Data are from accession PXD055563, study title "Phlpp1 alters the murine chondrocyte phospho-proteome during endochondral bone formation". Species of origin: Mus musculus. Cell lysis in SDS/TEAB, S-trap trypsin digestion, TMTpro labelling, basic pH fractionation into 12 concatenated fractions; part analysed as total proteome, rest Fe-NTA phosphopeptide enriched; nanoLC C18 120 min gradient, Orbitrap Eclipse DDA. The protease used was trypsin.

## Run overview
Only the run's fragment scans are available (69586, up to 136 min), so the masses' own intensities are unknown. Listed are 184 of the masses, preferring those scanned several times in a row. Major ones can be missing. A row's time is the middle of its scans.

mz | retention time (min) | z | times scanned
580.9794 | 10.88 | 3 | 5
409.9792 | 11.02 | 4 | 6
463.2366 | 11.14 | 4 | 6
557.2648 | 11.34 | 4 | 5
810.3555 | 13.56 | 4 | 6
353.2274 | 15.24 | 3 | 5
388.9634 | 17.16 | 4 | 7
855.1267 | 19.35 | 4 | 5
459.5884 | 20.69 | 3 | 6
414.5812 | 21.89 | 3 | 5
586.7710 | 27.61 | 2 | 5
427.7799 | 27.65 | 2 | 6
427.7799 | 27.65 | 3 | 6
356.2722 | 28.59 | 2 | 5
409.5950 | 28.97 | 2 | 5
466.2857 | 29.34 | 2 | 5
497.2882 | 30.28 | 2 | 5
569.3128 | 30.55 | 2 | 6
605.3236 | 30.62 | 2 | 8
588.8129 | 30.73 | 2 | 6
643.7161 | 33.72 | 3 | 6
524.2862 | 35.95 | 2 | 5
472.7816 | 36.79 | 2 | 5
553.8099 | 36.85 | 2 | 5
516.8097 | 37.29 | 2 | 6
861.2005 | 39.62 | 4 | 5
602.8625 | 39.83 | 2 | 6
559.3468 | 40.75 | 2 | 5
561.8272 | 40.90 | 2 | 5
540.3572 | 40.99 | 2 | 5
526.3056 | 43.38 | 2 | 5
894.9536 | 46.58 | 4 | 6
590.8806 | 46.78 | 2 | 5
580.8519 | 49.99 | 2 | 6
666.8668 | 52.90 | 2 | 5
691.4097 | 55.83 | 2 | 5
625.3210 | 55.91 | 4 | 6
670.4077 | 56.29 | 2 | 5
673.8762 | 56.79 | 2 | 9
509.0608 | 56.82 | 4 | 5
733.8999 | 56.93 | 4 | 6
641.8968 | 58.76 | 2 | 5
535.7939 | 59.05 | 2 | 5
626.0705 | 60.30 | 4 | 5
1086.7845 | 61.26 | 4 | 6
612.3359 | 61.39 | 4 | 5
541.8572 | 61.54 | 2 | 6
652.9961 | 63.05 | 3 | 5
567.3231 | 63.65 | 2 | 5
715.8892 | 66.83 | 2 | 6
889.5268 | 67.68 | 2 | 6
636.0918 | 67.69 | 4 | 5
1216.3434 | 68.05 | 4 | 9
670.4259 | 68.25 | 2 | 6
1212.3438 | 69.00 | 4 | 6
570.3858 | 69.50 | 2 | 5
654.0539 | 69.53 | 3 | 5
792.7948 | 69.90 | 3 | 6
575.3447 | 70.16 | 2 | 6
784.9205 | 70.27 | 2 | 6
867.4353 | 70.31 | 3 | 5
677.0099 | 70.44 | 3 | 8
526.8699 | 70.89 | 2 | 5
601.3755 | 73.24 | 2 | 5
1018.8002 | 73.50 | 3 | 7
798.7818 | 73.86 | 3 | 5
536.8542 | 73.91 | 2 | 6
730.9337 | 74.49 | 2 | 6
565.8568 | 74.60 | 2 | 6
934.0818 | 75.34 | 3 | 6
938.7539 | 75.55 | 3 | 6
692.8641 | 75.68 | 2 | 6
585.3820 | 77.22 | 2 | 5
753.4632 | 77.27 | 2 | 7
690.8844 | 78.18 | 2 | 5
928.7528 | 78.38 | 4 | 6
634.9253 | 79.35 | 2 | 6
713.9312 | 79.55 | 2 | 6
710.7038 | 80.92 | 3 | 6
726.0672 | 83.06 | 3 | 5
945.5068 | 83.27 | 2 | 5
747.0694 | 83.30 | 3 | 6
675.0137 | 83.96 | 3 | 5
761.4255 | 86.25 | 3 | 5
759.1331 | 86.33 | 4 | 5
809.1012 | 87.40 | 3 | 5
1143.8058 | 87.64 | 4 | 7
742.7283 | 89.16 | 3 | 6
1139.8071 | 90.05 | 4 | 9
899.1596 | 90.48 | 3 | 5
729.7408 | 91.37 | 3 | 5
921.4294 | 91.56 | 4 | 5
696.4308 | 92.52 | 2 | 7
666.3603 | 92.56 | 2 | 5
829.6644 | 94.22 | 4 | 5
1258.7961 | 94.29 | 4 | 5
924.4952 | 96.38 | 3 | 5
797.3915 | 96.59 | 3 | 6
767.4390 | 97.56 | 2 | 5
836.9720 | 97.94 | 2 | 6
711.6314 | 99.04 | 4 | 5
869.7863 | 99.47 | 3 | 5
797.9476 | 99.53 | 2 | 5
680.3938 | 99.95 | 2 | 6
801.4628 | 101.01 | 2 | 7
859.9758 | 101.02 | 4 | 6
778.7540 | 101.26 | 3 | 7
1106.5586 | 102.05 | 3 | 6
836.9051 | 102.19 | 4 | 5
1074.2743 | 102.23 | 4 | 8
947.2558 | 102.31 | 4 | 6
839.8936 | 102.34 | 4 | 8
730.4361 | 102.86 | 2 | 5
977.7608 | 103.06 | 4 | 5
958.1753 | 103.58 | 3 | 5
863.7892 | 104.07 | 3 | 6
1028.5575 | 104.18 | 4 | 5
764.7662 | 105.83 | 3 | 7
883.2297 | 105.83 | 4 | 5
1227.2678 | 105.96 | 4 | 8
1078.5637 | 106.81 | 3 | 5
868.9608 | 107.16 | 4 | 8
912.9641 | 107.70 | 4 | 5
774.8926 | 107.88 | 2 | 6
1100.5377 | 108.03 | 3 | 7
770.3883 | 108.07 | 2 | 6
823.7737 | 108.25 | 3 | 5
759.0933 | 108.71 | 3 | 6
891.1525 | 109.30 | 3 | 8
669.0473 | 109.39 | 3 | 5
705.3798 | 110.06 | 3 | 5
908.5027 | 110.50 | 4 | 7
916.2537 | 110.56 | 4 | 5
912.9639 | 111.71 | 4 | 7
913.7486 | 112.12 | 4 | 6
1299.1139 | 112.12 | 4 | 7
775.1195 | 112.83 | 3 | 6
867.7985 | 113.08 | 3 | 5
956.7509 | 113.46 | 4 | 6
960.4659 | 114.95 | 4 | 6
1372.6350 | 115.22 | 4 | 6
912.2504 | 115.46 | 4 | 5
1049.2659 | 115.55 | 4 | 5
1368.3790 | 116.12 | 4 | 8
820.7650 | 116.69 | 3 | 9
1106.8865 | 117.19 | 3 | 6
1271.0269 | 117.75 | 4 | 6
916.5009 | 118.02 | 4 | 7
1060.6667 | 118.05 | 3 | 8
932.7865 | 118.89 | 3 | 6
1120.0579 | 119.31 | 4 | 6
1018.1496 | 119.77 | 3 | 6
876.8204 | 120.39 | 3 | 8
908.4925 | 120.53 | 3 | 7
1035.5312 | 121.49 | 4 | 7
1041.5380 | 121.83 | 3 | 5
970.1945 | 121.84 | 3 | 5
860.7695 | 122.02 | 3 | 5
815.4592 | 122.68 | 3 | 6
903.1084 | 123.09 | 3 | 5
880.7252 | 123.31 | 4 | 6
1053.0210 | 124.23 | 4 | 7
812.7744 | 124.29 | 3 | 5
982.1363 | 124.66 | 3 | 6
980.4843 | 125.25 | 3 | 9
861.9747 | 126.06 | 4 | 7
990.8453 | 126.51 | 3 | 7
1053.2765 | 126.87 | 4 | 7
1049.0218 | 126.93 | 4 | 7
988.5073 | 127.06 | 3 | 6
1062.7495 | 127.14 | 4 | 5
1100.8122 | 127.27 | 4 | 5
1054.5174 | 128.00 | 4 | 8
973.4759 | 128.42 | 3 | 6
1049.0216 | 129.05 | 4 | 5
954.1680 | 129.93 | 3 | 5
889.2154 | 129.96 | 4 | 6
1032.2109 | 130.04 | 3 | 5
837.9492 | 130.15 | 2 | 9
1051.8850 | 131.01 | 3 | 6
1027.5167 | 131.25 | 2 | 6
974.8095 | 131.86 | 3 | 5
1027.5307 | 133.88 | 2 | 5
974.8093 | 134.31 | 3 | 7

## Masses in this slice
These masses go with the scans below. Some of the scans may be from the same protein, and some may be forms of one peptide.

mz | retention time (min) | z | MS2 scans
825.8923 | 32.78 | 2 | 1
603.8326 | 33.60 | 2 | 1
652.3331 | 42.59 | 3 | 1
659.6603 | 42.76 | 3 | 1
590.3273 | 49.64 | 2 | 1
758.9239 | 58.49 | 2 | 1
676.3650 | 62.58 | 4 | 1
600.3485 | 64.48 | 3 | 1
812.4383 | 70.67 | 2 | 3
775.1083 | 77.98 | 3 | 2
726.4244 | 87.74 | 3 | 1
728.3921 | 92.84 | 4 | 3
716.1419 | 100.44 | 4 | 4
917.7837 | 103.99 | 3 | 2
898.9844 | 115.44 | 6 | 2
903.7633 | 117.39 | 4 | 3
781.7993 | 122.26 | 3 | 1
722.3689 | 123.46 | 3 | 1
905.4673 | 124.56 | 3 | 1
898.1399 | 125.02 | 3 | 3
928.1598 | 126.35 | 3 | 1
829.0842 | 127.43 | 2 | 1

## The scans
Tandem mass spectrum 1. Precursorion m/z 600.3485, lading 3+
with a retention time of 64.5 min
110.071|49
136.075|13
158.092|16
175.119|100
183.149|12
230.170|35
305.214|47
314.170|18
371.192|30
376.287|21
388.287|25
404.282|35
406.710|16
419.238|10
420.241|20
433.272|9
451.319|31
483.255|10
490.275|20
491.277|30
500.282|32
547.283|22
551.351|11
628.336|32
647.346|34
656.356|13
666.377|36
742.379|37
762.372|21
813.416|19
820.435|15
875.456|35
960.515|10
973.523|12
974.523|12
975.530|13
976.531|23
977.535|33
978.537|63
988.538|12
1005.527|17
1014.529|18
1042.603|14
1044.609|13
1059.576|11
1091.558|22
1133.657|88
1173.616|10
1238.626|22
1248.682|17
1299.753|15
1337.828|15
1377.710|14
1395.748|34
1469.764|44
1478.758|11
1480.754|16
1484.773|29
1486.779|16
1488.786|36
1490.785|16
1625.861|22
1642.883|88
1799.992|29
Rank 1: [TMTpro]-VFN[Deamidated]GSGK[TMTpro]PIDR
Match probability: 99%
From: V-type proton ATPase subunit B, brain isoform (Atp6v1b2, P62814)
Matched peaks: 175.12 (y1); 1133.66 (y8); 305.21 (intact tag); 666.38 (b3); 404.28 (b1); 1395.75 (y10); 500.28 (y4); 376.29 (a1); 1248.68 (y9); 158.09 (y1-NH3); 1299.75 (b7); 551.35 (b2); 483.26 (y4-NH3)

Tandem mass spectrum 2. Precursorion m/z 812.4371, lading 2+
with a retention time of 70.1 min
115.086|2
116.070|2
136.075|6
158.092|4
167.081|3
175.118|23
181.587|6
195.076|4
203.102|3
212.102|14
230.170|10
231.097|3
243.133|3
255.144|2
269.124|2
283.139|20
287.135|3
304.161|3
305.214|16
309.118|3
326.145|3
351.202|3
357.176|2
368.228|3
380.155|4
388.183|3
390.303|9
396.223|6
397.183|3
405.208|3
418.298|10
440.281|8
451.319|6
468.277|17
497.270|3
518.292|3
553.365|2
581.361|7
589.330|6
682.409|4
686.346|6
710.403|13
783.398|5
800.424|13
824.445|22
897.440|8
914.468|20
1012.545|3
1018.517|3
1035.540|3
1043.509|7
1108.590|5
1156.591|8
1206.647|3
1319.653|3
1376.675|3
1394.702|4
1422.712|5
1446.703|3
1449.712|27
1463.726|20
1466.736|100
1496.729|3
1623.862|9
Rank 1: [TMTpro]-YLENPNALTER
Match probability: 99%
From: KN motif and ankyrin repeat domain-containing protein 2 (Kank2, Q8BX02)
Matched peaks: 175.12 (y1); 824.45 (b4); 283.14 (int. PNA); 914.47 (y8); 468.28 (b1); 305.21 (intact tag); 800.42 (y7); 710.40 (b3); 1623.86 (prec); 897.44 (y8-NH3); 440.28 (a1); 1156.59 (y10); 581.36 (b2); 1043.51 (y9); 136.08 (immonium Y); 396.22 (int. PNAL); 686.35 (y6-NH3); 589.33 (y5); 783.40 (y7-NH3); 158.09 (y1-NH3); 682.41 (a3); 388.18 (y3-NH3); 287.14 (y2-NH3); 405.21 (y3); 518.29 (y4); 1035.54 (b6); 1018.52 (b6-NH3); 397.18 (int. NPNA); 304.16 (y2); 326.15 (int. NPN); 497.27 (int. PNALT); 553.37 (a2); 357.18 (int. LEN)

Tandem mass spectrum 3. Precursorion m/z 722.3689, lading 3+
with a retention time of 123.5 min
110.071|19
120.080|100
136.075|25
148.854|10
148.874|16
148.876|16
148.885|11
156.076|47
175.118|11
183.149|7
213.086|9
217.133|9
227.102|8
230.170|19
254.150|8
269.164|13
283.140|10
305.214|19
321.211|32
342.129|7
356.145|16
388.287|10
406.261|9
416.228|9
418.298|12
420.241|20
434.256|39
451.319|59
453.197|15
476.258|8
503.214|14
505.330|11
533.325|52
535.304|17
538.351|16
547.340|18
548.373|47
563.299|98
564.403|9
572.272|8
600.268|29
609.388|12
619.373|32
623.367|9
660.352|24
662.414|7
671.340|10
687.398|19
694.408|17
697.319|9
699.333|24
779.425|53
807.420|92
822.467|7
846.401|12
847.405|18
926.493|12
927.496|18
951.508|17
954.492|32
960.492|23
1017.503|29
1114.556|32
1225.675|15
Rank 1: [TMTpro]-EEPFFPPPEEFVFIH
Match probability: 99%
From: Heterogeneous nuclear ribonucleoprotein U-like protein 2 (Hnrnpul2, Q00PI9)
Matched peaks: 120.08 (immonium F); 563.30 (b2); 807.42 (b4); 779.43 (a4); 156.08 (y1); 434.26 (b1); 954.49 (b5); 1114.56 (y9); 1017.50 (y8); 600.27 (int. PPEEF); 660.35 (b3); 699.33 (int. PPEEFV); 305.21 (intact tag); 110.07 (immonium H); 535.30 (a2); 356.15 (int. PEE); 453.20 (int. PPEE); 503.21 (int. PEEF); 269.16 (y2); 926.49 (a5); 416.23 (y3); 406.26 (a1); 697.32 (int. PPPEEF)

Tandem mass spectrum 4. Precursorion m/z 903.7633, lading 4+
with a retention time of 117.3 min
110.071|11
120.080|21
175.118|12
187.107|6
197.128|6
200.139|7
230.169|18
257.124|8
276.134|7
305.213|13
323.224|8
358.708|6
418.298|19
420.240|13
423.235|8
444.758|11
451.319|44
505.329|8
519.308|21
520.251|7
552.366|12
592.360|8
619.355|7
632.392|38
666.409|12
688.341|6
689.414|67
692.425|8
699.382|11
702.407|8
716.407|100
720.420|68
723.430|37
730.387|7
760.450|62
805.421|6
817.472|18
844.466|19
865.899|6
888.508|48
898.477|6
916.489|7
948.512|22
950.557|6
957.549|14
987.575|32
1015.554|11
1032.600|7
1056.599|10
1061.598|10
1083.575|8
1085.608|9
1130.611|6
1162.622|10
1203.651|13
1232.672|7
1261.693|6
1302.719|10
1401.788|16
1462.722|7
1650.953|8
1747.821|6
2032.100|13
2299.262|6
Rank 1: [TMTpro]-DVLGAQVSEVVPLPEHGVSVVFVNLGNTK[TMTpro]
Match probability: 99%
From: Methylmalonyl-CoA epimerase, mitochondrial (Mcee, Q9D1I5)
Matched peaks: 689.41 (b4); 760.45 (b5); 888.51 (b6); 451.32 (y1); 632.39 (b3); 723.43 (y4); 987.58 (b7); 519.31 (b2); 120.08 (immonium F); 1401.79 (b11); 2032.10 (b17); 420.24 (b1); 1203.65 (b9); 305.21 (intact tag); 552.37 (y2); 666.41 (y3); 110.07 (immonium H); 1302.72 (b10); 1056.60 (b8-H2O); 257.12 (int. GAQ); 1032.60 (y7-NH3); 520.25 (int. PEHGV); 197.13 (int. VP); 187.11 (int. VS); 2299.26 (b20-H2O); 950.56 (y6)

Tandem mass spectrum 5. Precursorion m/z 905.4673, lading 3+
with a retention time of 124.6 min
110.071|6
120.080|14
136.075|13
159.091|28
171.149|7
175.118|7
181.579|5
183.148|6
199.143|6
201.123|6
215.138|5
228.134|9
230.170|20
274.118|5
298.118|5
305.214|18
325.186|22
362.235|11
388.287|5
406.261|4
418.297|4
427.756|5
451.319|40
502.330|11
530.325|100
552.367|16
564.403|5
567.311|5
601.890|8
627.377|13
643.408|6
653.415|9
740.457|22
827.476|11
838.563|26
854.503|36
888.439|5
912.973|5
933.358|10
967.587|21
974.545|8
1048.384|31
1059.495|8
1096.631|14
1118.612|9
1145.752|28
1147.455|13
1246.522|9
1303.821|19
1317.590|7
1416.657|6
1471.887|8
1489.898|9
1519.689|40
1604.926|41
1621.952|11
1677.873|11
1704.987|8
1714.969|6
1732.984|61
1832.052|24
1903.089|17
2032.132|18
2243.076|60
Rank 1: [TMTpro]-GPAPLNLEVPAYEFTSDDVVVVG with a sodium ion in place of a proton (+21.982 Da); the site is not settled
Match probability: 40%
From: Cytochrome b-c1 complex subunit Rieske, mitochondrial (Uqcrfs1, Q9CR68), if the peptide is right
Matched peaks: 530.33 (b3); 2243.08 (b18); 1519.69 (y14); 854.50 (b6); 740.46 (b5); 325.19 (int. PLN); 967.59 (b7); 305.21 (intact tag); 120.08 (immonium F); 1096.63 (b8); 136.08 (immonium Y); 627.38 (b4); 1677.87 (b13); 362.24 (b1); 502.33 (a3); 567.31 (int. PLNLE)

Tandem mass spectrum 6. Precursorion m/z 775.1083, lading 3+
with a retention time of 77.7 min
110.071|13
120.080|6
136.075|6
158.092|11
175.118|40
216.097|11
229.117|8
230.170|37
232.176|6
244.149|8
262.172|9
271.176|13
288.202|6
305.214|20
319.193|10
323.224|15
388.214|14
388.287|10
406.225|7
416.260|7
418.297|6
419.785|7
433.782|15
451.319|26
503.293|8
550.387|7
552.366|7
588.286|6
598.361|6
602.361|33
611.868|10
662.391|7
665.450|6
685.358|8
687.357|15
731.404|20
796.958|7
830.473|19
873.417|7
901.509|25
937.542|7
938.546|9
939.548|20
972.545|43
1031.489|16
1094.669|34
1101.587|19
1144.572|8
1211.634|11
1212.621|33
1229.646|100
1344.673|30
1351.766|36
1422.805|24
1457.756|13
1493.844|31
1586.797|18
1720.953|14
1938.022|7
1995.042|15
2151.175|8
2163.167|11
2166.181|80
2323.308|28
Rank 1: [TMTpro]-K[TMTpro]EIDQEAAVEVSQLR
Match probability: 99%
From: Cytochrome b-c1 complex subunit Rieske, mitochondrial (Uqcrfs1, Q9CR68)
Matched peaks: 1229.65 (y11); 972.55 (y9); 175.12 (y1); 1351.77 (b6); 1094.67 (b4); 1212.62 (y11-NH3); 602.36 (y5); 1493.84 (b8); 1344.67 (y12); 2323.31 (prec); 901.51 (y8); 1422.81 (b7); 731.40 (y6); 305.21 (intact tag); 830.47 (y7); 1101.59 (y10); 1586.80 (y14); 433.78 (b2++); 1457.76 (y13); 271.18 (y2-NH3); 216.10 (int. SQ); 1211.63 (y11-H2O); 158.09 (y1-NH3); 611.87 (b5++); 503.29 (y4); 229.12 (int. ID); 796.96 (b9++); 416.26 (y3); 288.20 (y2)

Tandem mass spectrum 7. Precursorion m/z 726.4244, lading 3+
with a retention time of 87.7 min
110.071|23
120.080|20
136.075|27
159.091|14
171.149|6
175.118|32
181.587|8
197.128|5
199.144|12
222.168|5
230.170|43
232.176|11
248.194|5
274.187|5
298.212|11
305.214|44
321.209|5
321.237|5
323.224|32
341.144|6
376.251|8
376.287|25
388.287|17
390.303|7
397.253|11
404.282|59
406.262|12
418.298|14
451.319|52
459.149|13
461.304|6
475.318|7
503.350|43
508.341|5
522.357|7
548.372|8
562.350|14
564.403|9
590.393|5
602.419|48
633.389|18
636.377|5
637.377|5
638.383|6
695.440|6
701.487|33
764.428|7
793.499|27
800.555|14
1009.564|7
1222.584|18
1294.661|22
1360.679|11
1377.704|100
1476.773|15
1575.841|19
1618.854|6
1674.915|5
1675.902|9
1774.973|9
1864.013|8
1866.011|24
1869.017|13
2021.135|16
Rank 1: [TMTpro]-VVVVVPNEEDWK[TMTpro]R
Match probability: 99%
From: Heterogeneous nuclear ribonucleoprotein U-like protein 2 (Hnrnpul2, Q00PI9)
Matched peaks: 1377.70 (y8); 404.28 (b1); 602.42 (b3); 305.21 (intact tag); 503.35 (b2); 701.49 (b4); 175.12 (y1); 793.50 (y3); 376.29 (a1); 1575.84 (y10); 1476.77 (y9); 159.09 (immonium W); 800.56 (b5); 199.14 (int. VV); 1360.68 (y8-NH3); 397.25 (y3++); 298.21 (int. VVV); 171.15 (int. VV-CO); 341.14 (int. PNE); 197.13 (int. VP); 1674.92 (y11); 590.39 (y2-NH3)

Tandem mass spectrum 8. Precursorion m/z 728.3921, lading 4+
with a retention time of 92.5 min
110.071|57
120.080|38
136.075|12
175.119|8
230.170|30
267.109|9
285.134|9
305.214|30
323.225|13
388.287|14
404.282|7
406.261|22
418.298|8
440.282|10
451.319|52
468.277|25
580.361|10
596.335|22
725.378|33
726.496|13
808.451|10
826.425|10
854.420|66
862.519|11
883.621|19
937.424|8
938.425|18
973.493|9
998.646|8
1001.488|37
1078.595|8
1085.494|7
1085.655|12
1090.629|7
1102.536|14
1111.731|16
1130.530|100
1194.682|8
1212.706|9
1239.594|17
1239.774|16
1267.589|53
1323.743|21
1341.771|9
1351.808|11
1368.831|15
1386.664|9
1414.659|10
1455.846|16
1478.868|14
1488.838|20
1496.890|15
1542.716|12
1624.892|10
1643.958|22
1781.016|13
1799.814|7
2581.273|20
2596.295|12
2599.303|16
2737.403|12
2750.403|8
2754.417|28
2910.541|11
Rank 1: [TMTpro]-YQEEFEHFQQELDK[TMTpro]K[TMTpro]
Match probability: 99%
From: Protein ERGIC-53 (Lman1, Q9D0F3)
Matched peaks: 1130.53 (b6); 854.42 (b4); 110.07 (immonium H); 1267.59 (b7); 451.32 (y1); 120.08 (immonium F); 1001.49 (b5); 725.38 (b3); 305.21 (intact tag); 468.28 (b1); 1643.96 (y8); 596.34 (b2); 883.62 (y2); 1239.59 (a7); 1111.73 (y4); 1496.89 (y7); 1368.83 (y6); 1478.87 (y7-H2O); 1102.54 (a6); 1781.02 (y9); 1542.72 (b9); 136.08 (immonium Y); 1351.81 (y6-NH3); 2910.54 (prec); 440.28 (a1); 1414.66 (b8); 826.43 (a4); 1386.66 (a8); 267.11 (int. EH); 285.13 (int. HF); 973.49 (a5); 998.65 (y3); 1799.81 (b11)

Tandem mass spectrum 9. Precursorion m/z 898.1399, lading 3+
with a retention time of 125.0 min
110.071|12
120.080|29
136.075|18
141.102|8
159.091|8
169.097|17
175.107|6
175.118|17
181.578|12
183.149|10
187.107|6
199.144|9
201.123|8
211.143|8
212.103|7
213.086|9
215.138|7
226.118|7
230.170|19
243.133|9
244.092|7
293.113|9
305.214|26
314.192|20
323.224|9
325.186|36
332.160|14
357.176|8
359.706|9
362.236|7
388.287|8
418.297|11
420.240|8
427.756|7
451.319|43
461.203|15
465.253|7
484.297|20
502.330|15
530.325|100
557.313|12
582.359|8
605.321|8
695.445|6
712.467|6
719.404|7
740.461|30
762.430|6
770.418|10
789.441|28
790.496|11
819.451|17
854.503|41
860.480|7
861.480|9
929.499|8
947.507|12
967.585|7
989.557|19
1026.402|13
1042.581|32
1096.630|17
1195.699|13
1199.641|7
Rank 1: [TMTpro]-GPAPLNLEVPAYEFTSDDVVVVG
Match probability: 90%
From: Cytochrome b-c1 complex subunit Rieske, mitochondrial (Uqcrfs1, Q9CR68)
Matched peaks: 530.33 (b3); 854.50 (b6); 325.19 (int. PLN); 740.46 (b5); 120.08 (immonium F); 305.21 (intact tag); 136.08 (immonium Y); 1096.63 (b8); 461.20 (int. PAYE); 502.33 (a3); 332.16 (int. PAY); 1195.70 (b9); 357.18 (int. NLE); 362.24 (b1); 967.59 (b7); 712.47 (a5); 175.11 (y2)

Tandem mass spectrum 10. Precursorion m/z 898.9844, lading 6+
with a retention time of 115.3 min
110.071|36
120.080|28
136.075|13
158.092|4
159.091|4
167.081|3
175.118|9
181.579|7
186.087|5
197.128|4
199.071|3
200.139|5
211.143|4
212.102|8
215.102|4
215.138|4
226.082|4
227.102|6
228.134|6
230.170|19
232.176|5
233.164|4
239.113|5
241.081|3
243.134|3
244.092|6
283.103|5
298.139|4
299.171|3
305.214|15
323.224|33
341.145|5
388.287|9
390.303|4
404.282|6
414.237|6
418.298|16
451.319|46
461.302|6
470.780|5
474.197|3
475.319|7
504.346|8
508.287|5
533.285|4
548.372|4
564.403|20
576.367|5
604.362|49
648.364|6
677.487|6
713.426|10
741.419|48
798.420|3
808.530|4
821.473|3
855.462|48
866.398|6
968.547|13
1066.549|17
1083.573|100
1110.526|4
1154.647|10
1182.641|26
Rank 1: [TMTpro]-LGEHNIDVLEGNEQFINAAK[TMTpro]IITHPNFN[Deamidated]GNTLDNDIMLIK[TMTpro]
Match probability: 50%
Runners-up: [TMTpro]-LGEHNIDVLEGNEQFINAAK[TMTpro]IITHPNFNGN[Deamidated]TLDNDIMLIK[TMTpro], probability 10%; [TMTpro]-LGEHNIDVLEGNEQFINAAK[TMTpro]IITHPN[Deamidated]FNGNTLDNDIMLIK[TMTpro], probability 10%; [TMTpro]-LGEHNIDVLEGNEQFIN[Deamidated]AAK[TMTpro]IITHPNFNGNTLDNDIMLIK[TMTpro], probability 10%
From: Trypsin (P00761, Sus scrofa), a common contaminant, if the peptide is right
Matched peaks (top candidate): 1083.57 (b7); 604.36 (b3); 855.46 (b5); 741.42 (b4); 451.32 (y1); 110.07 (immonium H); 120.08 (immonium F); 1182.64 (b8); 564.40 (y2); 1066.55 (b7-NH3); 418.30 (b1); 305.21 (intact tag); 968.55 (b6); 713.43 (a4); 1154.65 (a8); 504.35 (int. AK[TMTpro]); 212.10 (int. PN); 475.32 (b2); 228.13 (int. NI); 677.49 (y3); 244.09 (int. NE); 648.36 (b9++); 576.37 (a3); 186.09 (int. NA); 239.11 (int. TH); 200.14 (int. NI-CO); 215.14 (int. IT); 226.08 (int. NE-H2O); 808.53 (y4); 197.13 (int. IT-H2O); 215.10 (int. DV); 158.09 (int. NA-CO); 533.29 (b7-H2O++); 390.30 (a1); 243.13 (int. LE); 798.42 (b12++); 474.20 (int. PNFN[Deamidated]); 299.17 (int. INA)

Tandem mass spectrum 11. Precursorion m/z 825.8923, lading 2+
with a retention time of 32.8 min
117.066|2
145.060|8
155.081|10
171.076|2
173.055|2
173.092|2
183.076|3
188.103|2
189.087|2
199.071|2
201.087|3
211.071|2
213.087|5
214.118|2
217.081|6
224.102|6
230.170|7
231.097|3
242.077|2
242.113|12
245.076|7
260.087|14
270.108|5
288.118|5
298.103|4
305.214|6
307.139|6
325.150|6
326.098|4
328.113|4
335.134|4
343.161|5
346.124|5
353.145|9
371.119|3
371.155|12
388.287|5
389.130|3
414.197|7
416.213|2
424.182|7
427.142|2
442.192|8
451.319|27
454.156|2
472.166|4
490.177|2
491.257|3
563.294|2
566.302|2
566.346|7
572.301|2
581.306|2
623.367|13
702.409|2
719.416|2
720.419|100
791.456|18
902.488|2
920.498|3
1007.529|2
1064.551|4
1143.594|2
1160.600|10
Rank 1: SGDETPGSEAPGDK[TMTpro]
Match probability: 99%
From: Heterogeneous nuclear ribonucleoprotein U-like protein 2 (Hnrnpul2, Q00PI9)
Matched peaks: 720.42 (y4); 451.32 (y1); 791.46 (y5); 260.09 (b3); 623.37 (y3); 371.16 (int. PGSE); 242.11 (int. PGS); 155.08 (int. PG); 442.19 (int. PGSEA); 145.06 (b2); 245.08 (int. DE); 566.35 (y2); 224.10 (int. PGS-H2O); 217.08 (int. SE); 305.21 (intact tag); 343.16 (int. TPGS); 346.12 (int. DET); 213.09 (int. ET-H2O); 288.12 (int. SEA); 270.11 (int. PGD); 328.11 (int. DET-H2O); 472.17 (b5-H2O); 1064.55 (y8); 920.50 (y6); 371.12 (b4-H2O); 183.08 (int. EA-H2O); 389.13 (b4); 231.10 (int. ET); 201.09 (int. EA); 581.31 (y9++); 173.06 (int. GD); 242.08 (b3-H2O); 199.07 (int. SE-H2O); 1007.53 (y7); 173.09 (int. EA-CO); 490.18 (b5); 702.41 (y4-H2O); 189.09 (int. SE-CO); 902.49 (y6-H2O); 572.30 (y9-H2O++); 117.07 (a2); 1143.59 (y9-H2O)

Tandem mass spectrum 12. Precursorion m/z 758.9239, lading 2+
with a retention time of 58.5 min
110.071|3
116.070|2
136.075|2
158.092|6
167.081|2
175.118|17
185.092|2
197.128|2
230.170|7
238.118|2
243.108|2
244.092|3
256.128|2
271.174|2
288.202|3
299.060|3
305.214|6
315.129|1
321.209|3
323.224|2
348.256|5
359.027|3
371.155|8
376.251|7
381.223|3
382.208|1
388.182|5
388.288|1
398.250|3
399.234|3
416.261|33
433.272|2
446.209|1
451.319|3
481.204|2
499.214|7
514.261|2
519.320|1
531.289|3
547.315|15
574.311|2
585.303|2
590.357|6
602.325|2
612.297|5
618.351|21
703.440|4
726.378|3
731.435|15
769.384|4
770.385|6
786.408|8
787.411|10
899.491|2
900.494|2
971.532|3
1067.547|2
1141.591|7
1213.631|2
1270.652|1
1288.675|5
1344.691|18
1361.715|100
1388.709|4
Rank 1: [TMTpro]-AGNAIPSADQIR
Match probability: 99%
From: Protein ERGIC-53 (Lman1, Q9D0F3)
Matched peaks: 416.26 (y3); 618.35 (b4); 175.12 (y1); 731.44 (b5); 547.32 (b3); 371.16 (int. PSAD); 786.41 (y7); 1141.59 (y11); 499.21 (int. PSADQ); 376.25 (b1); 305.21 (intact tag); 158.09 (y1-NH3); 590.36 (a4); 348.26 (a1); 612.30 (int. PSADQI); 703.44 (a5); 769.38 (y7-NH3); 398.25 (y3-H2O); 399.23 (y3-NH3); 288.20 (y2); 531.29 (y4); 271.17 (y2-NH3); 243.11 (int. GNA); 256.13 (int. PSA); 602.33 (y5); 238.12 (int. PSA-H2O); 1067.55 (y10-NH3); 514.26 (y4-NH3); 433.27 (b2); 899.49 (y8); 585.30 (y5-NH3); 315.13 (int. ADQ); 519.32 (a3)

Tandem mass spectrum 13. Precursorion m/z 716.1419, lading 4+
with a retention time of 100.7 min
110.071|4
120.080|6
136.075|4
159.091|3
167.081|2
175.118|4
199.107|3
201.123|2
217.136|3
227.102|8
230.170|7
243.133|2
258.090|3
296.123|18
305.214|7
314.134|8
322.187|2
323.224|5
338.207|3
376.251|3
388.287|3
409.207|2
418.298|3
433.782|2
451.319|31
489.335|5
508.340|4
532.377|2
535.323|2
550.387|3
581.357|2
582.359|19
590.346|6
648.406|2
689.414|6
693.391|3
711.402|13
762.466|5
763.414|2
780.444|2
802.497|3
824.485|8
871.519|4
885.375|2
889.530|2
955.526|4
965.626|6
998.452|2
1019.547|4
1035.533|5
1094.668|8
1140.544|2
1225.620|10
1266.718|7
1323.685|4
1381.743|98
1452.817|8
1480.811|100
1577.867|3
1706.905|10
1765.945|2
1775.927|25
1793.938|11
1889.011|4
Rank 1: [TMTpro]-K[TMTpro]EVEGDDVPESIMLEMK[TMTpro]
Match probability: 99%
From: Heterogeneous nuclear ribonucleoprotein U-like protein 2 (Hnrnpul2, Q00PI9)
Matched peaks: 1480.81 (b8); 1381.74 (b7); 451.32 (y1); 1775.93 (b11-H2O); 582.36 (y2); 296.12 (int. PES-H2O); 711.40 (y3); 1793.94 (b11); 1706.91 (b10); 824.49 (y4); 314.13 (int. PES); 1094.67 (b4); 227.10 (int. PE); 1452.82 (a8); 1266.72 (b6); 305.21 (intact tag); 965.63 (b3); 955.53 (y5); 1889.01 (b12-H2O); 199.11 (int. PE-CO); 693.39 (y3-H2O); 1577.87 (b9); 433.78 (b2++); 243.13 (int. LE); 1765.95 (a11); 201.12 (int. SI)
Further peaks fit a co-eluting peptide: [TMTpro]-LGDVISIQPC[Carbamidomethyl]PDVK[TMTpro] (3+), giving 550.39 (y2); 590.35 (b3); 689.41 (b4); 762.47 (y4); 802.50 (b5); 889.53 (b6); 1019.55 (y6)

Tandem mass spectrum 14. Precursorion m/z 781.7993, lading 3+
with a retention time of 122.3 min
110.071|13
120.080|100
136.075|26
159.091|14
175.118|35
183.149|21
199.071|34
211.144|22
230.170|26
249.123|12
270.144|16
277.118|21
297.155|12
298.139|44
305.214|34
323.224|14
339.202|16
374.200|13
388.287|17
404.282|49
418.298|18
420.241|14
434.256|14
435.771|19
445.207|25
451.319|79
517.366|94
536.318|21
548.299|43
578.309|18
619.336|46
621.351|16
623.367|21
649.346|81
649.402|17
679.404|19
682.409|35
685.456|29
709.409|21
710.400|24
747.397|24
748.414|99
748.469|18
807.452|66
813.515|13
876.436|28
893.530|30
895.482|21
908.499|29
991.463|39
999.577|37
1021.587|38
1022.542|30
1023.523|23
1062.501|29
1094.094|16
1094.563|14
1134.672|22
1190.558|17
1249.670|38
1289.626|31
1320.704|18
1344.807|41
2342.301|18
Rank 1: [TMTpro]-VLPAQGEPLIQLAHNLGLR
Match probability: 99%
From: DNA-directed RNA polymerase, mitochondrial (Polrmt, Q8BKF1)
Matched peaks: 517.37 (b2); 404.28 (b1); 1344.81 (y12); 1021.59 (y9); 999.58 (b7); 175.12 (y1); 305.21 (intact tag); 893.53 (y8); 685.46 (b4); 1134.67 (y10); 709.41 (y6); 813.52 (b5); 110.07 (immonium H); 297.16 (int. PAQ)

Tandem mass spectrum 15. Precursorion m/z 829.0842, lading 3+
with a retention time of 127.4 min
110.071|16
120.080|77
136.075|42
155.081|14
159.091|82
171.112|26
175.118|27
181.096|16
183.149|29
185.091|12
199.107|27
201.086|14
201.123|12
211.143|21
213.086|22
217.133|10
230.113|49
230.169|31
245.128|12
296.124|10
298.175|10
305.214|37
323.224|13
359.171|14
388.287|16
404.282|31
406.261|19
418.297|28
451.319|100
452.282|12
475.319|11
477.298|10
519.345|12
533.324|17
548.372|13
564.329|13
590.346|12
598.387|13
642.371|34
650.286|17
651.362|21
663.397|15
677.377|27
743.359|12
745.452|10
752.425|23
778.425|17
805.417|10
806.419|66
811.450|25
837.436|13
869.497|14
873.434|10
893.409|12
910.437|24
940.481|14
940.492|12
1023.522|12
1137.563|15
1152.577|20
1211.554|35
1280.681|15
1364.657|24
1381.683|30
Rank 1: [TMTpro]-TASSWEEDWFANIPLAWR as its M+2 isotope
Match probability: 80%
From: Carbohydrate sulfotransferase 12 (Chst12, Q99LL3), if the peptide is right
Matched peaks: 159.09 (immonium W); 120.08 (immonium F); 305.21 (intact tag); 642.37 (y5); 175.12 (y1); 651.36 (b4); 406.26 (b1); 869.50 (y7); 564.33 (b3); 837.44 (b5); 477.30 (b2)

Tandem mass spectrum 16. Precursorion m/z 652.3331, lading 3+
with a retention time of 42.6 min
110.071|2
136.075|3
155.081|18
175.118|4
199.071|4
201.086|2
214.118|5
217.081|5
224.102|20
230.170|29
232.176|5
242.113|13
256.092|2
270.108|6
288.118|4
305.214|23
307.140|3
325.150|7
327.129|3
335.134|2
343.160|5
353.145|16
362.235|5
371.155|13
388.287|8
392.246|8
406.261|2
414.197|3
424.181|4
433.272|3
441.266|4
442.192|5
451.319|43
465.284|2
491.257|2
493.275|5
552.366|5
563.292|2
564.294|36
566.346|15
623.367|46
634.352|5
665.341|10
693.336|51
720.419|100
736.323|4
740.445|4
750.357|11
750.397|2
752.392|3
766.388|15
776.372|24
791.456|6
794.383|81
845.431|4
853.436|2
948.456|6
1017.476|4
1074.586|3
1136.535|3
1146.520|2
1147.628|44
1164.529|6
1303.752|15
Relative to scan 11, the neutral mass is about 304.21 Da heavier. The peaks in common include that scan's y1, y2, y3, y4 and y5. Moved by the same mass: that scan's b3 to 564.29, b4 to 693.34, b5 to 794.38.
Rank 1: [TMTpro]-SGDETPGSEAPGDK[TMTpro]
Match probability: 99%
From: Heterogeneous nuclear ribonucleoprotein U-like protein 2 (Hnrnpul2, Q00PI9)
Matched peaks: 720.42 (y4); 794.38 (b5); 693.34 (b4); 623.37 (y3); 451.32 (y1); 564.29 (b3); 776.37 (b5-H2O); 305.21 (intact tag); 224.10 (int. PGS-H2O); 155.08 (int. PG); 566.35 (y2); 766.39 (a5); 371.16 (int. PGSE); 242.11 (int. PGS); 665.34 (a4); 392.25 (b1); 791.46 (y5); 948.46 (b7); 1164.53 (b9); 270.11 (int. PGD); 343.16 (int. TPGS); 217.08 (int. SE); 442.19 (int. PGSEA); 288.12 (int. SEA); 1017.48 (b8-H2O); 199.07 (int. SE-H2O); 1136.54 (a9); 1146.52 (b9-H2O); 201.09 (int. EA)

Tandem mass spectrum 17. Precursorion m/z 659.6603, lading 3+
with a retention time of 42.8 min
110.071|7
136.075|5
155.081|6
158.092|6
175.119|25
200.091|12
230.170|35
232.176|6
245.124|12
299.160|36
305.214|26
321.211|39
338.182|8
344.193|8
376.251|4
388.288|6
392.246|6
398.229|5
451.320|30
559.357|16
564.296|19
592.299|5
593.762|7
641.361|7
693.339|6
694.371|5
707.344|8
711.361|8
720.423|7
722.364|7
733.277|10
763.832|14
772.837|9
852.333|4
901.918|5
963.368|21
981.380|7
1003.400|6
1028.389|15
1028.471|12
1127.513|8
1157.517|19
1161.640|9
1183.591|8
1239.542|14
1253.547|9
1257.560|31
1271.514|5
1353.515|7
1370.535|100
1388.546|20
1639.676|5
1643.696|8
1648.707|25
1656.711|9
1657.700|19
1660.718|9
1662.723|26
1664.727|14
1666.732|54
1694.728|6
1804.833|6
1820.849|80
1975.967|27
Rank 1: [TMTpro]-SGDETPGSEAPGDK[TMTpro] plus a sodium ion in place of a proton (+21.982 Da), site not determined
Match probability: 40%
From: Heterogeneous nuclear ribonucleoprotein U-like protein 2 (Hnrnpul2, Q00PI9), if the peptide is right
Matched peaks: 1257.56 (b10); 451.32 (y1); 305.21 (intact tag); 564.30 (b3); 1239.54 (b10-H2O); 707.34 (y11++); 1183.59 (y9); 720.42 (y4); 693.34 (b4); 392.25 (b1); 592.30 (y9++)

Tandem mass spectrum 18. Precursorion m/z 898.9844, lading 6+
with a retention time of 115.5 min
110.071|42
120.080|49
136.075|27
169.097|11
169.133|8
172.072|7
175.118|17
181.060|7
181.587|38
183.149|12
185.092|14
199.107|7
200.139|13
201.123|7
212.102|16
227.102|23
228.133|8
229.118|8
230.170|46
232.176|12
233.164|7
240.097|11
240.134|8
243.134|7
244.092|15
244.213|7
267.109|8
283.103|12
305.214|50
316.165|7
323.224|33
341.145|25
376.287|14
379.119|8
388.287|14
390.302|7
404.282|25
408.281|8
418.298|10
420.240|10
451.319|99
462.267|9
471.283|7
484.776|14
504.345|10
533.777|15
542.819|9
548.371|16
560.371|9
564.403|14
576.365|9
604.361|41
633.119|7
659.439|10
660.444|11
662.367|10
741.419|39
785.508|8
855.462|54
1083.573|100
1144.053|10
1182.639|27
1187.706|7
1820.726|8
Rank 1: [TMTpro]-LGEHNIDVLEGNEQFINAAK[TMTpro]IITHPNFN[Deamidated]GNTLDNDIMLIK[TMTpro]
Match probability: 30%
Runners-up: [TMTpro]-LGEHNIDVLEGNEQFINAAK[TMTpro]IITHPNFNGN[Deamidated]TLDNDIMLIK[TMTpro], probability 5%; [TMTpro]-LGEHNIDVLEGN[Deamidated]EQFINAAK[TMTpro]IITHPNFNGNTLDNDIMLIK[TMTpro], probability 5%; [TMTpro]-LGEHNIDVLEGNEQFINAAK[TMTpro]IITHPN[Deamidated]FNGNTLDNDIMLIK[TMTpro], probability 5%
From: Trypsin (P00761, Sus scrofa), a common contaminant, if the peptide is right
Matched peaks (top candidate): 1083.57 (b7); 451.32 (y1); 855.46 (b5); 305.21 (intact tag); 120.08 (immonium F); 110.07 (immonium H); 604.36 (b3); 741.42 (b4); 1182.64 (b8); 212.10 (int. PN); 533.78 (b7-NH3++); 244.09 (int. NE); 564.40 (y2); 484.78 (b6++); 200.14 (int. NI-CO); 504.35 (int. AK[TMTpro]); 418.30 (b1); 576.37 (a3); 228.13 (int. NI); 267.11 (int. EH); 229.12 (int. ID); 243.13 (int. LE); 390.30 (a1); 172.07 (int. GN); 201.12 (int. ID-CO)

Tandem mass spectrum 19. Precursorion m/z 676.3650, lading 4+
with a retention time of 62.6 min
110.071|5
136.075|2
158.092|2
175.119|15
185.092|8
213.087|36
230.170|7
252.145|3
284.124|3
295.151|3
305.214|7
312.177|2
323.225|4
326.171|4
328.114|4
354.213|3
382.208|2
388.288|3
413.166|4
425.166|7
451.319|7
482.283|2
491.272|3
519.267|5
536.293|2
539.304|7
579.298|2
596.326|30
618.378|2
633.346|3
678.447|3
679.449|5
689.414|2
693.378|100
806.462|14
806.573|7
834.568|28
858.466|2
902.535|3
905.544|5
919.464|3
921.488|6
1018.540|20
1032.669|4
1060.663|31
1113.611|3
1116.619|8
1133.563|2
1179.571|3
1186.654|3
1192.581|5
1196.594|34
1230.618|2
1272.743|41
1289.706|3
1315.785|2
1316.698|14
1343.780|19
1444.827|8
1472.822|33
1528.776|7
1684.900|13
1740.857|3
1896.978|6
Rank 1: [TMTpro]-PK[TMTpro]PEPDAEPDPDLPGGGLHR
Match probability: 99%
From: Zinc finger protein 593 (Znf593, Q9DB42)
Matched peaks: 693.38 (y7); 1272.74 (b6); 213.09 (int. PD); 1472.82 (b8); 1060.66 (b4); 596.33 (y6); 834.57 (b2); 1018.54 (y10); 1343.78 (b7); 175.12 (y1); 806.46 (y8); 1684.90 (b10); 185.09 (int. PD-CO); 1444.83 (a8); 425.17 (int. PDPD); 305.21 (intact tag); 806.57 (a2); 539.30 (y5); 1896.98 (b12); 921.49 (y9); 110.07 (immonium H); 519.27 (int. PGGGLH); 1032.67 (a4); 328.11 (int. DPD); 413.17 (int. EPDA); 326.17 (int. PDL); 284.12 (int. PDA); 295.15 (y2-NH3); 312.18 (y2); 1315.79 (a7); 382.21 (int. PGGGL); 579.30 (y6-NH3); 1133.56 (y11); 482.28 (y4); 158.09 (y1-NH3); 1230.62 (y12)

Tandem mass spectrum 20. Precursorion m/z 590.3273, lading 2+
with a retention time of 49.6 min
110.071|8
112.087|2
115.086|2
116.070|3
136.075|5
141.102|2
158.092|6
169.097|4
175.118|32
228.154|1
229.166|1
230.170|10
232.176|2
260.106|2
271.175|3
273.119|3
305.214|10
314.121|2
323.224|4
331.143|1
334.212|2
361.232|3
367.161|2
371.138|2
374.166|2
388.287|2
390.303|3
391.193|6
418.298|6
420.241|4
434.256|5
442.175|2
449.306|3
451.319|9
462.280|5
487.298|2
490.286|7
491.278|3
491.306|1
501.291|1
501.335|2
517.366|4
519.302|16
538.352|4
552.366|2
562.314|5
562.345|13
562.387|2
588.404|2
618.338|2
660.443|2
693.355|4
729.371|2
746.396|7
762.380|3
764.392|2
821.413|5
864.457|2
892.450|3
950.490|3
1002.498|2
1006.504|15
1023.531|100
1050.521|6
Rank 1: [TMTpro]-EQMAGALR
Match probability: 99%
From: KN motif and ankyrin repeat domain-containing protein 2 (Kank2, Q8BX02)
Matched peaks: 175.12 (y1); 305.21 (intact tag); 746.40 (y7); 158.09 (y1-NH3); 562.31 (b2); 821.41 (b5); 434.26 (b1); 693.36 (b3); 271.18 (y2-NH3); 892.45 (b6); 112.09 (immonium R-NH3); 487.30 (y5); 618.34 (y6); 764.39 (b4); 260.11 (int. MAG); 729.37 (y7-NH3); 864.46 (a6); 331.14 (int. QMA)

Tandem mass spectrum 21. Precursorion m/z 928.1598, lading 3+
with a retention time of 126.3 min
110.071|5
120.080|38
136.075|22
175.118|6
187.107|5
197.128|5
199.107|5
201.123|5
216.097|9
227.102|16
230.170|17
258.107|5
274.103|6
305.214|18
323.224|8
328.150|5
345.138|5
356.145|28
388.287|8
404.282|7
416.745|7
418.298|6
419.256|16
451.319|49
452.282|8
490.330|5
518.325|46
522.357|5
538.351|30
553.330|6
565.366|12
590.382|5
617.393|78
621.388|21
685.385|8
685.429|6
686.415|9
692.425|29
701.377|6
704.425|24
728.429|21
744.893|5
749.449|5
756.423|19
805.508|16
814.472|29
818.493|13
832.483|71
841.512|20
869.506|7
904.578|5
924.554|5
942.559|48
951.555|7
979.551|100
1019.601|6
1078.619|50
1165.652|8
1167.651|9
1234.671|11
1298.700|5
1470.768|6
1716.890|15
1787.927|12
Rank 1: [TMTpro]-NVVSQFVSSMSASADVLAM[Oxidation]SK[TMTpro]
Match probability: 99%
From: Cytochrome b-c1 complex subunit Rieske, mitochondrial (Uqcrfs1, Q9CR68)
Matched peaks: 979.55 (b6); 617.39 (b3); 832.48 (b5); 1078.62 (b7); 451.32 (y1); 518.33 (b2); 120.08 (immonium F); 538.35 (y2); 814.47 (b5-H2O); 692.43 (y4-CH4SO); 704.43 (b4); 621.39 (y3-CH4SO); 756.42 (y4); 305.21 (intact tag); 419.26 (b1); 805.51 (y5-CH4SO); 1234.67 (b9-H2O); 686.42 (b4-H2O); 216.10 (int. SQ); 1165.65 (b8); 685.39 (y3); 869.51 (y5); 951.56 (y6-NH3); 1019.60 (y7-CH4SO); 274.10 (int. SAD); 1470.77 (b11); 187.11 (int. VS); 345.14 (int. ASAD); 490.33 (a2); 904.58 (y6-CH4SO)

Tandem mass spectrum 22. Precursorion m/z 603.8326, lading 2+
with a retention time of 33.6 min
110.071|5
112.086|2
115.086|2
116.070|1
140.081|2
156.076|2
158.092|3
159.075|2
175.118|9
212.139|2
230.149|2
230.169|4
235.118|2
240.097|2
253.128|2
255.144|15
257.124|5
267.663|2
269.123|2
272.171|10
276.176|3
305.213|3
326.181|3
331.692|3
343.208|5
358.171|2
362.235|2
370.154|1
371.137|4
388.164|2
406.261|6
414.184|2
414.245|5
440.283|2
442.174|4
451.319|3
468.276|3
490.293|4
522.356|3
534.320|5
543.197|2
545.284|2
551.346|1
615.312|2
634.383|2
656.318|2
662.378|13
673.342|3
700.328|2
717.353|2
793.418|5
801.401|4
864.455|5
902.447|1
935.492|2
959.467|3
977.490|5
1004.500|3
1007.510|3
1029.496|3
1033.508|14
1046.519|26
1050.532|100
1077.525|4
Rank 1: [TMTpro]-TQQMAAPR
Match probability: 99%
From: Pre-mRNA-processing factor 17 (Cdc40, Q9DC48)
Matched peaks: 255.14 (y2-NH3); 662.38 (b3); 272.17 (y2); 175.12 (y1); 406.26 (b1); 534.32 (b2); 414.25 (y4); 793.42 (b4); 343.21 (y3); 864.46 (b5); 801.40 (y7); 158.09 (y1-NH3); 673.34 (y6); 326.18 (y3-NH3); 305.21 (intact tag); 545.28 (y5); 112.09 (immonium R-NH3); 634.38 (a3); 656.32 (y6-NH3); 388.16 (int. QQM); 935.49 (b6)

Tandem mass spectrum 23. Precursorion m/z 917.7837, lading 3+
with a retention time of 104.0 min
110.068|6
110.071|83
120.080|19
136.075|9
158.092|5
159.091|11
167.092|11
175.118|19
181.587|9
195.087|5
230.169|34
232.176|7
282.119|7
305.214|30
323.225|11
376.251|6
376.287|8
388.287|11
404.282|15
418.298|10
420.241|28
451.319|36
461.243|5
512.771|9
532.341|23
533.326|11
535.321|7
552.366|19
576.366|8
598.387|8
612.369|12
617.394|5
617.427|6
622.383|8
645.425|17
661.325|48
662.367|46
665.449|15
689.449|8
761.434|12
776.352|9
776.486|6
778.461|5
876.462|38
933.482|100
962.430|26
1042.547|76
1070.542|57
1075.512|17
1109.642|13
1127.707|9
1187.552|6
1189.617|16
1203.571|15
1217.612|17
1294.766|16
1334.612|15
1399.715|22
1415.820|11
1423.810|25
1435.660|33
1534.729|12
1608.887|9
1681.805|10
Rank 1: [TMTpro]-DLEVDGHFVTMQIWDTAGQER
Match probability: 99%
From: Ras-related protein Rab-9A (Rab9a, Q9R0M6)
Matched peaks: 933.48 (b6); 110.07 (immonium H); 1042.55 (a7); 1070.54 (b7); 661.33 (y6); 662.37 (b3); 876.46 (b5); 1435.66 (y12); 305.21 (intact tag); 420.24 (b1); 962.43 (y8); 1399.72 (b10-H2O); 120.08 (immonium F); 175.12 (y1); 1075.51 (y9); 1217.61 (b8); 1189.62 (a8); 1203.57 (y10); 1334.61 (y11); 1534.73 (y13); 761.43 (b4); 167.09 (int. GH-CO); 159.09 (immonium W); 533.33 (b2); 1681.81 (y14); 776.35 (y7); 158.09 (y1-NH3); 195.09 (int. GH)

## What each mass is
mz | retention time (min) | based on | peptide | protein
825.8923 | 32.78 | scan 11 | SGDETPGSEAPGDK[TMTpro] | Hnrnpul2
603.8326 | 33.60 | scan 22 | [TMTpro]-TQQMAAPR | Cdc40
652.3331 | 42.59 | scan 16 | [TMTpro]-SGDETPGSEAPGDK[TMTpro] | Hnrnpul2
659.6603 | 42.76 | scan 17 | [TMTpro]-SGDETPGSEAPGDK[TMTpro] with a sodium ion in place of a proton (+21.982 Da) (unlocalised) (only a guess) | Hnrnpul2, if the peptide is right
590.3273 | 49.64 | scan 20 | [TMTpro]-EQMAGALR | Kank2
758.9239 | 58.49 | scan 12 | [TMTpro]-AGNAIPSADQIR | Lman1
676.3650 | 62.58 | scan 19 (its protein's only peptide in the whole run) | [TMTpro]-PK[TMTpro]PEPDAEPDPDLPGGGLHR | Znf593 (rests on one peptide)
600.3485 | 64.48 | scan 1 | [TMTpro]-VFN[Deamidated]GSGK[TMTpro]PIDR | Atp6v1b2
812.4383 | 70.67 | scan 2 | [TMTpro]-YLENPNALTER | Kank2
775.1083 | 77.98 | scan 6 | [TMTpro]-K[TMTpro]EIDQEAAVEVSQLR | Uqcrfs1
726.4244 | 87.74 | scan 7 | [TMTpro]-VVVVVPNEEDWK[TMTpro]R | Hnrnpul2
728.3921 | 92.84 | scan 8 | [TMTpro]-YQEEFEHFQQELDK[TMTpro]K[TMTpro] | Lman1
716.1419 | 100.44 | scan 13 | [TMTpro]-K[TMTpro]EVEGDDVPESIMLEMK[TMTpro] | Hnrnpul2
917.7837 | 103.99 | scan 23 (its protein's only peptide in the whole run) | [TMTpro]-DLEVDGHFVTMQIWDTAGQER | Rab9a (rests on one peptide)
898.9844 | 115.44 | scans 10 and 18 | [TMTpro]-LGEHNIDVLEGNEQFINAAK[TMTpro]IITHPNFN[Deamidated]GNTLDNDIMLIK[TMTpro] (only a guess) | Trypsin (P00761) of Sus scrofa, a contaminant, if the peptide is right
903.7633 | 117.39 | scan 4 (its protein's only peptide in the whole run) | [TMTpro]-DVLGAQVSEVVPLPEHGVSVVFVNLGNTK[TMTpro] | Mcee (rests on one peptide)
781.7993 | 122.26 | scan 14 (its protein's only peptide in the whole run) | [TMTpro]-VLPAQGEPLIQLAHNLGLR | Polrmt (rests on one peptide)
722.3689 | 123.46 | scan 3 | [TMTpro]-EEPFFPPPEEFVFIH | Hnrnpul2
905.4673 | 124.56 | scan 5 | [TMTpro]-GPAPLNLEVPAYEFTSDDVVVVG and a sodium ion in place of a proton (+21.982 Da), position not fixed by the fragments (only a guess) | Uqcrfs1, if the peptide is right
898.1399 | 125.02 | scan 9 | [TMTpro]-GPAPLNLEVPAYEFTSDDVVVVG | Uqcrfs1
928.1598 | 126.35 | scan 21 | [TMTpro]-NVVSQFVSSMSASADVLAM[Oxidation]SK[TMTpro] | Uqcrfs1
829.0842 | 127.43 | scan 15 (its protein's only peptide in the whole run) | [TMTpro]-TASSWEEDWFANIPLAWR as its M+2 isotope (uncertain) | Chst12, if the peptide is right (rests on one peptide)

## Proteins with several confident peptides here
- Scans 2 and 20: 2 peptides of KN motif and ankyrin repeat domain-containing protein 2 (Kank2, Q8BX02). These scans cover residues 192-199 and 596-606 of its 843 residues.
- Scans 3, 7, 11, 13 and 16: 4 peptides of Heterogeneous nuclear ribonucleoprotein U-like protein 2 (Hnrnpul2, Q00PI9). These scans cover residues 159-172, 416-430, 557-569 and 575-591 of its 745 residues. Scan 17 may belong here too.
- Scans 6, 9 and 21: 3 peptides of Cytochrome b-c1 complex subunit Rieske, mitochondrial (Uqcrfs1, Q9CR68). These scans cover residues 131-151, 182-196 and 252-274 of its 274 residues. Scan 5 may belong here too.
- Scans 8 and 12: 2 peptides of Protein ERGIC-53 (Lman1, Q9D0F3). These scans cover residues 78-89 and 297-311 of its 517 residues.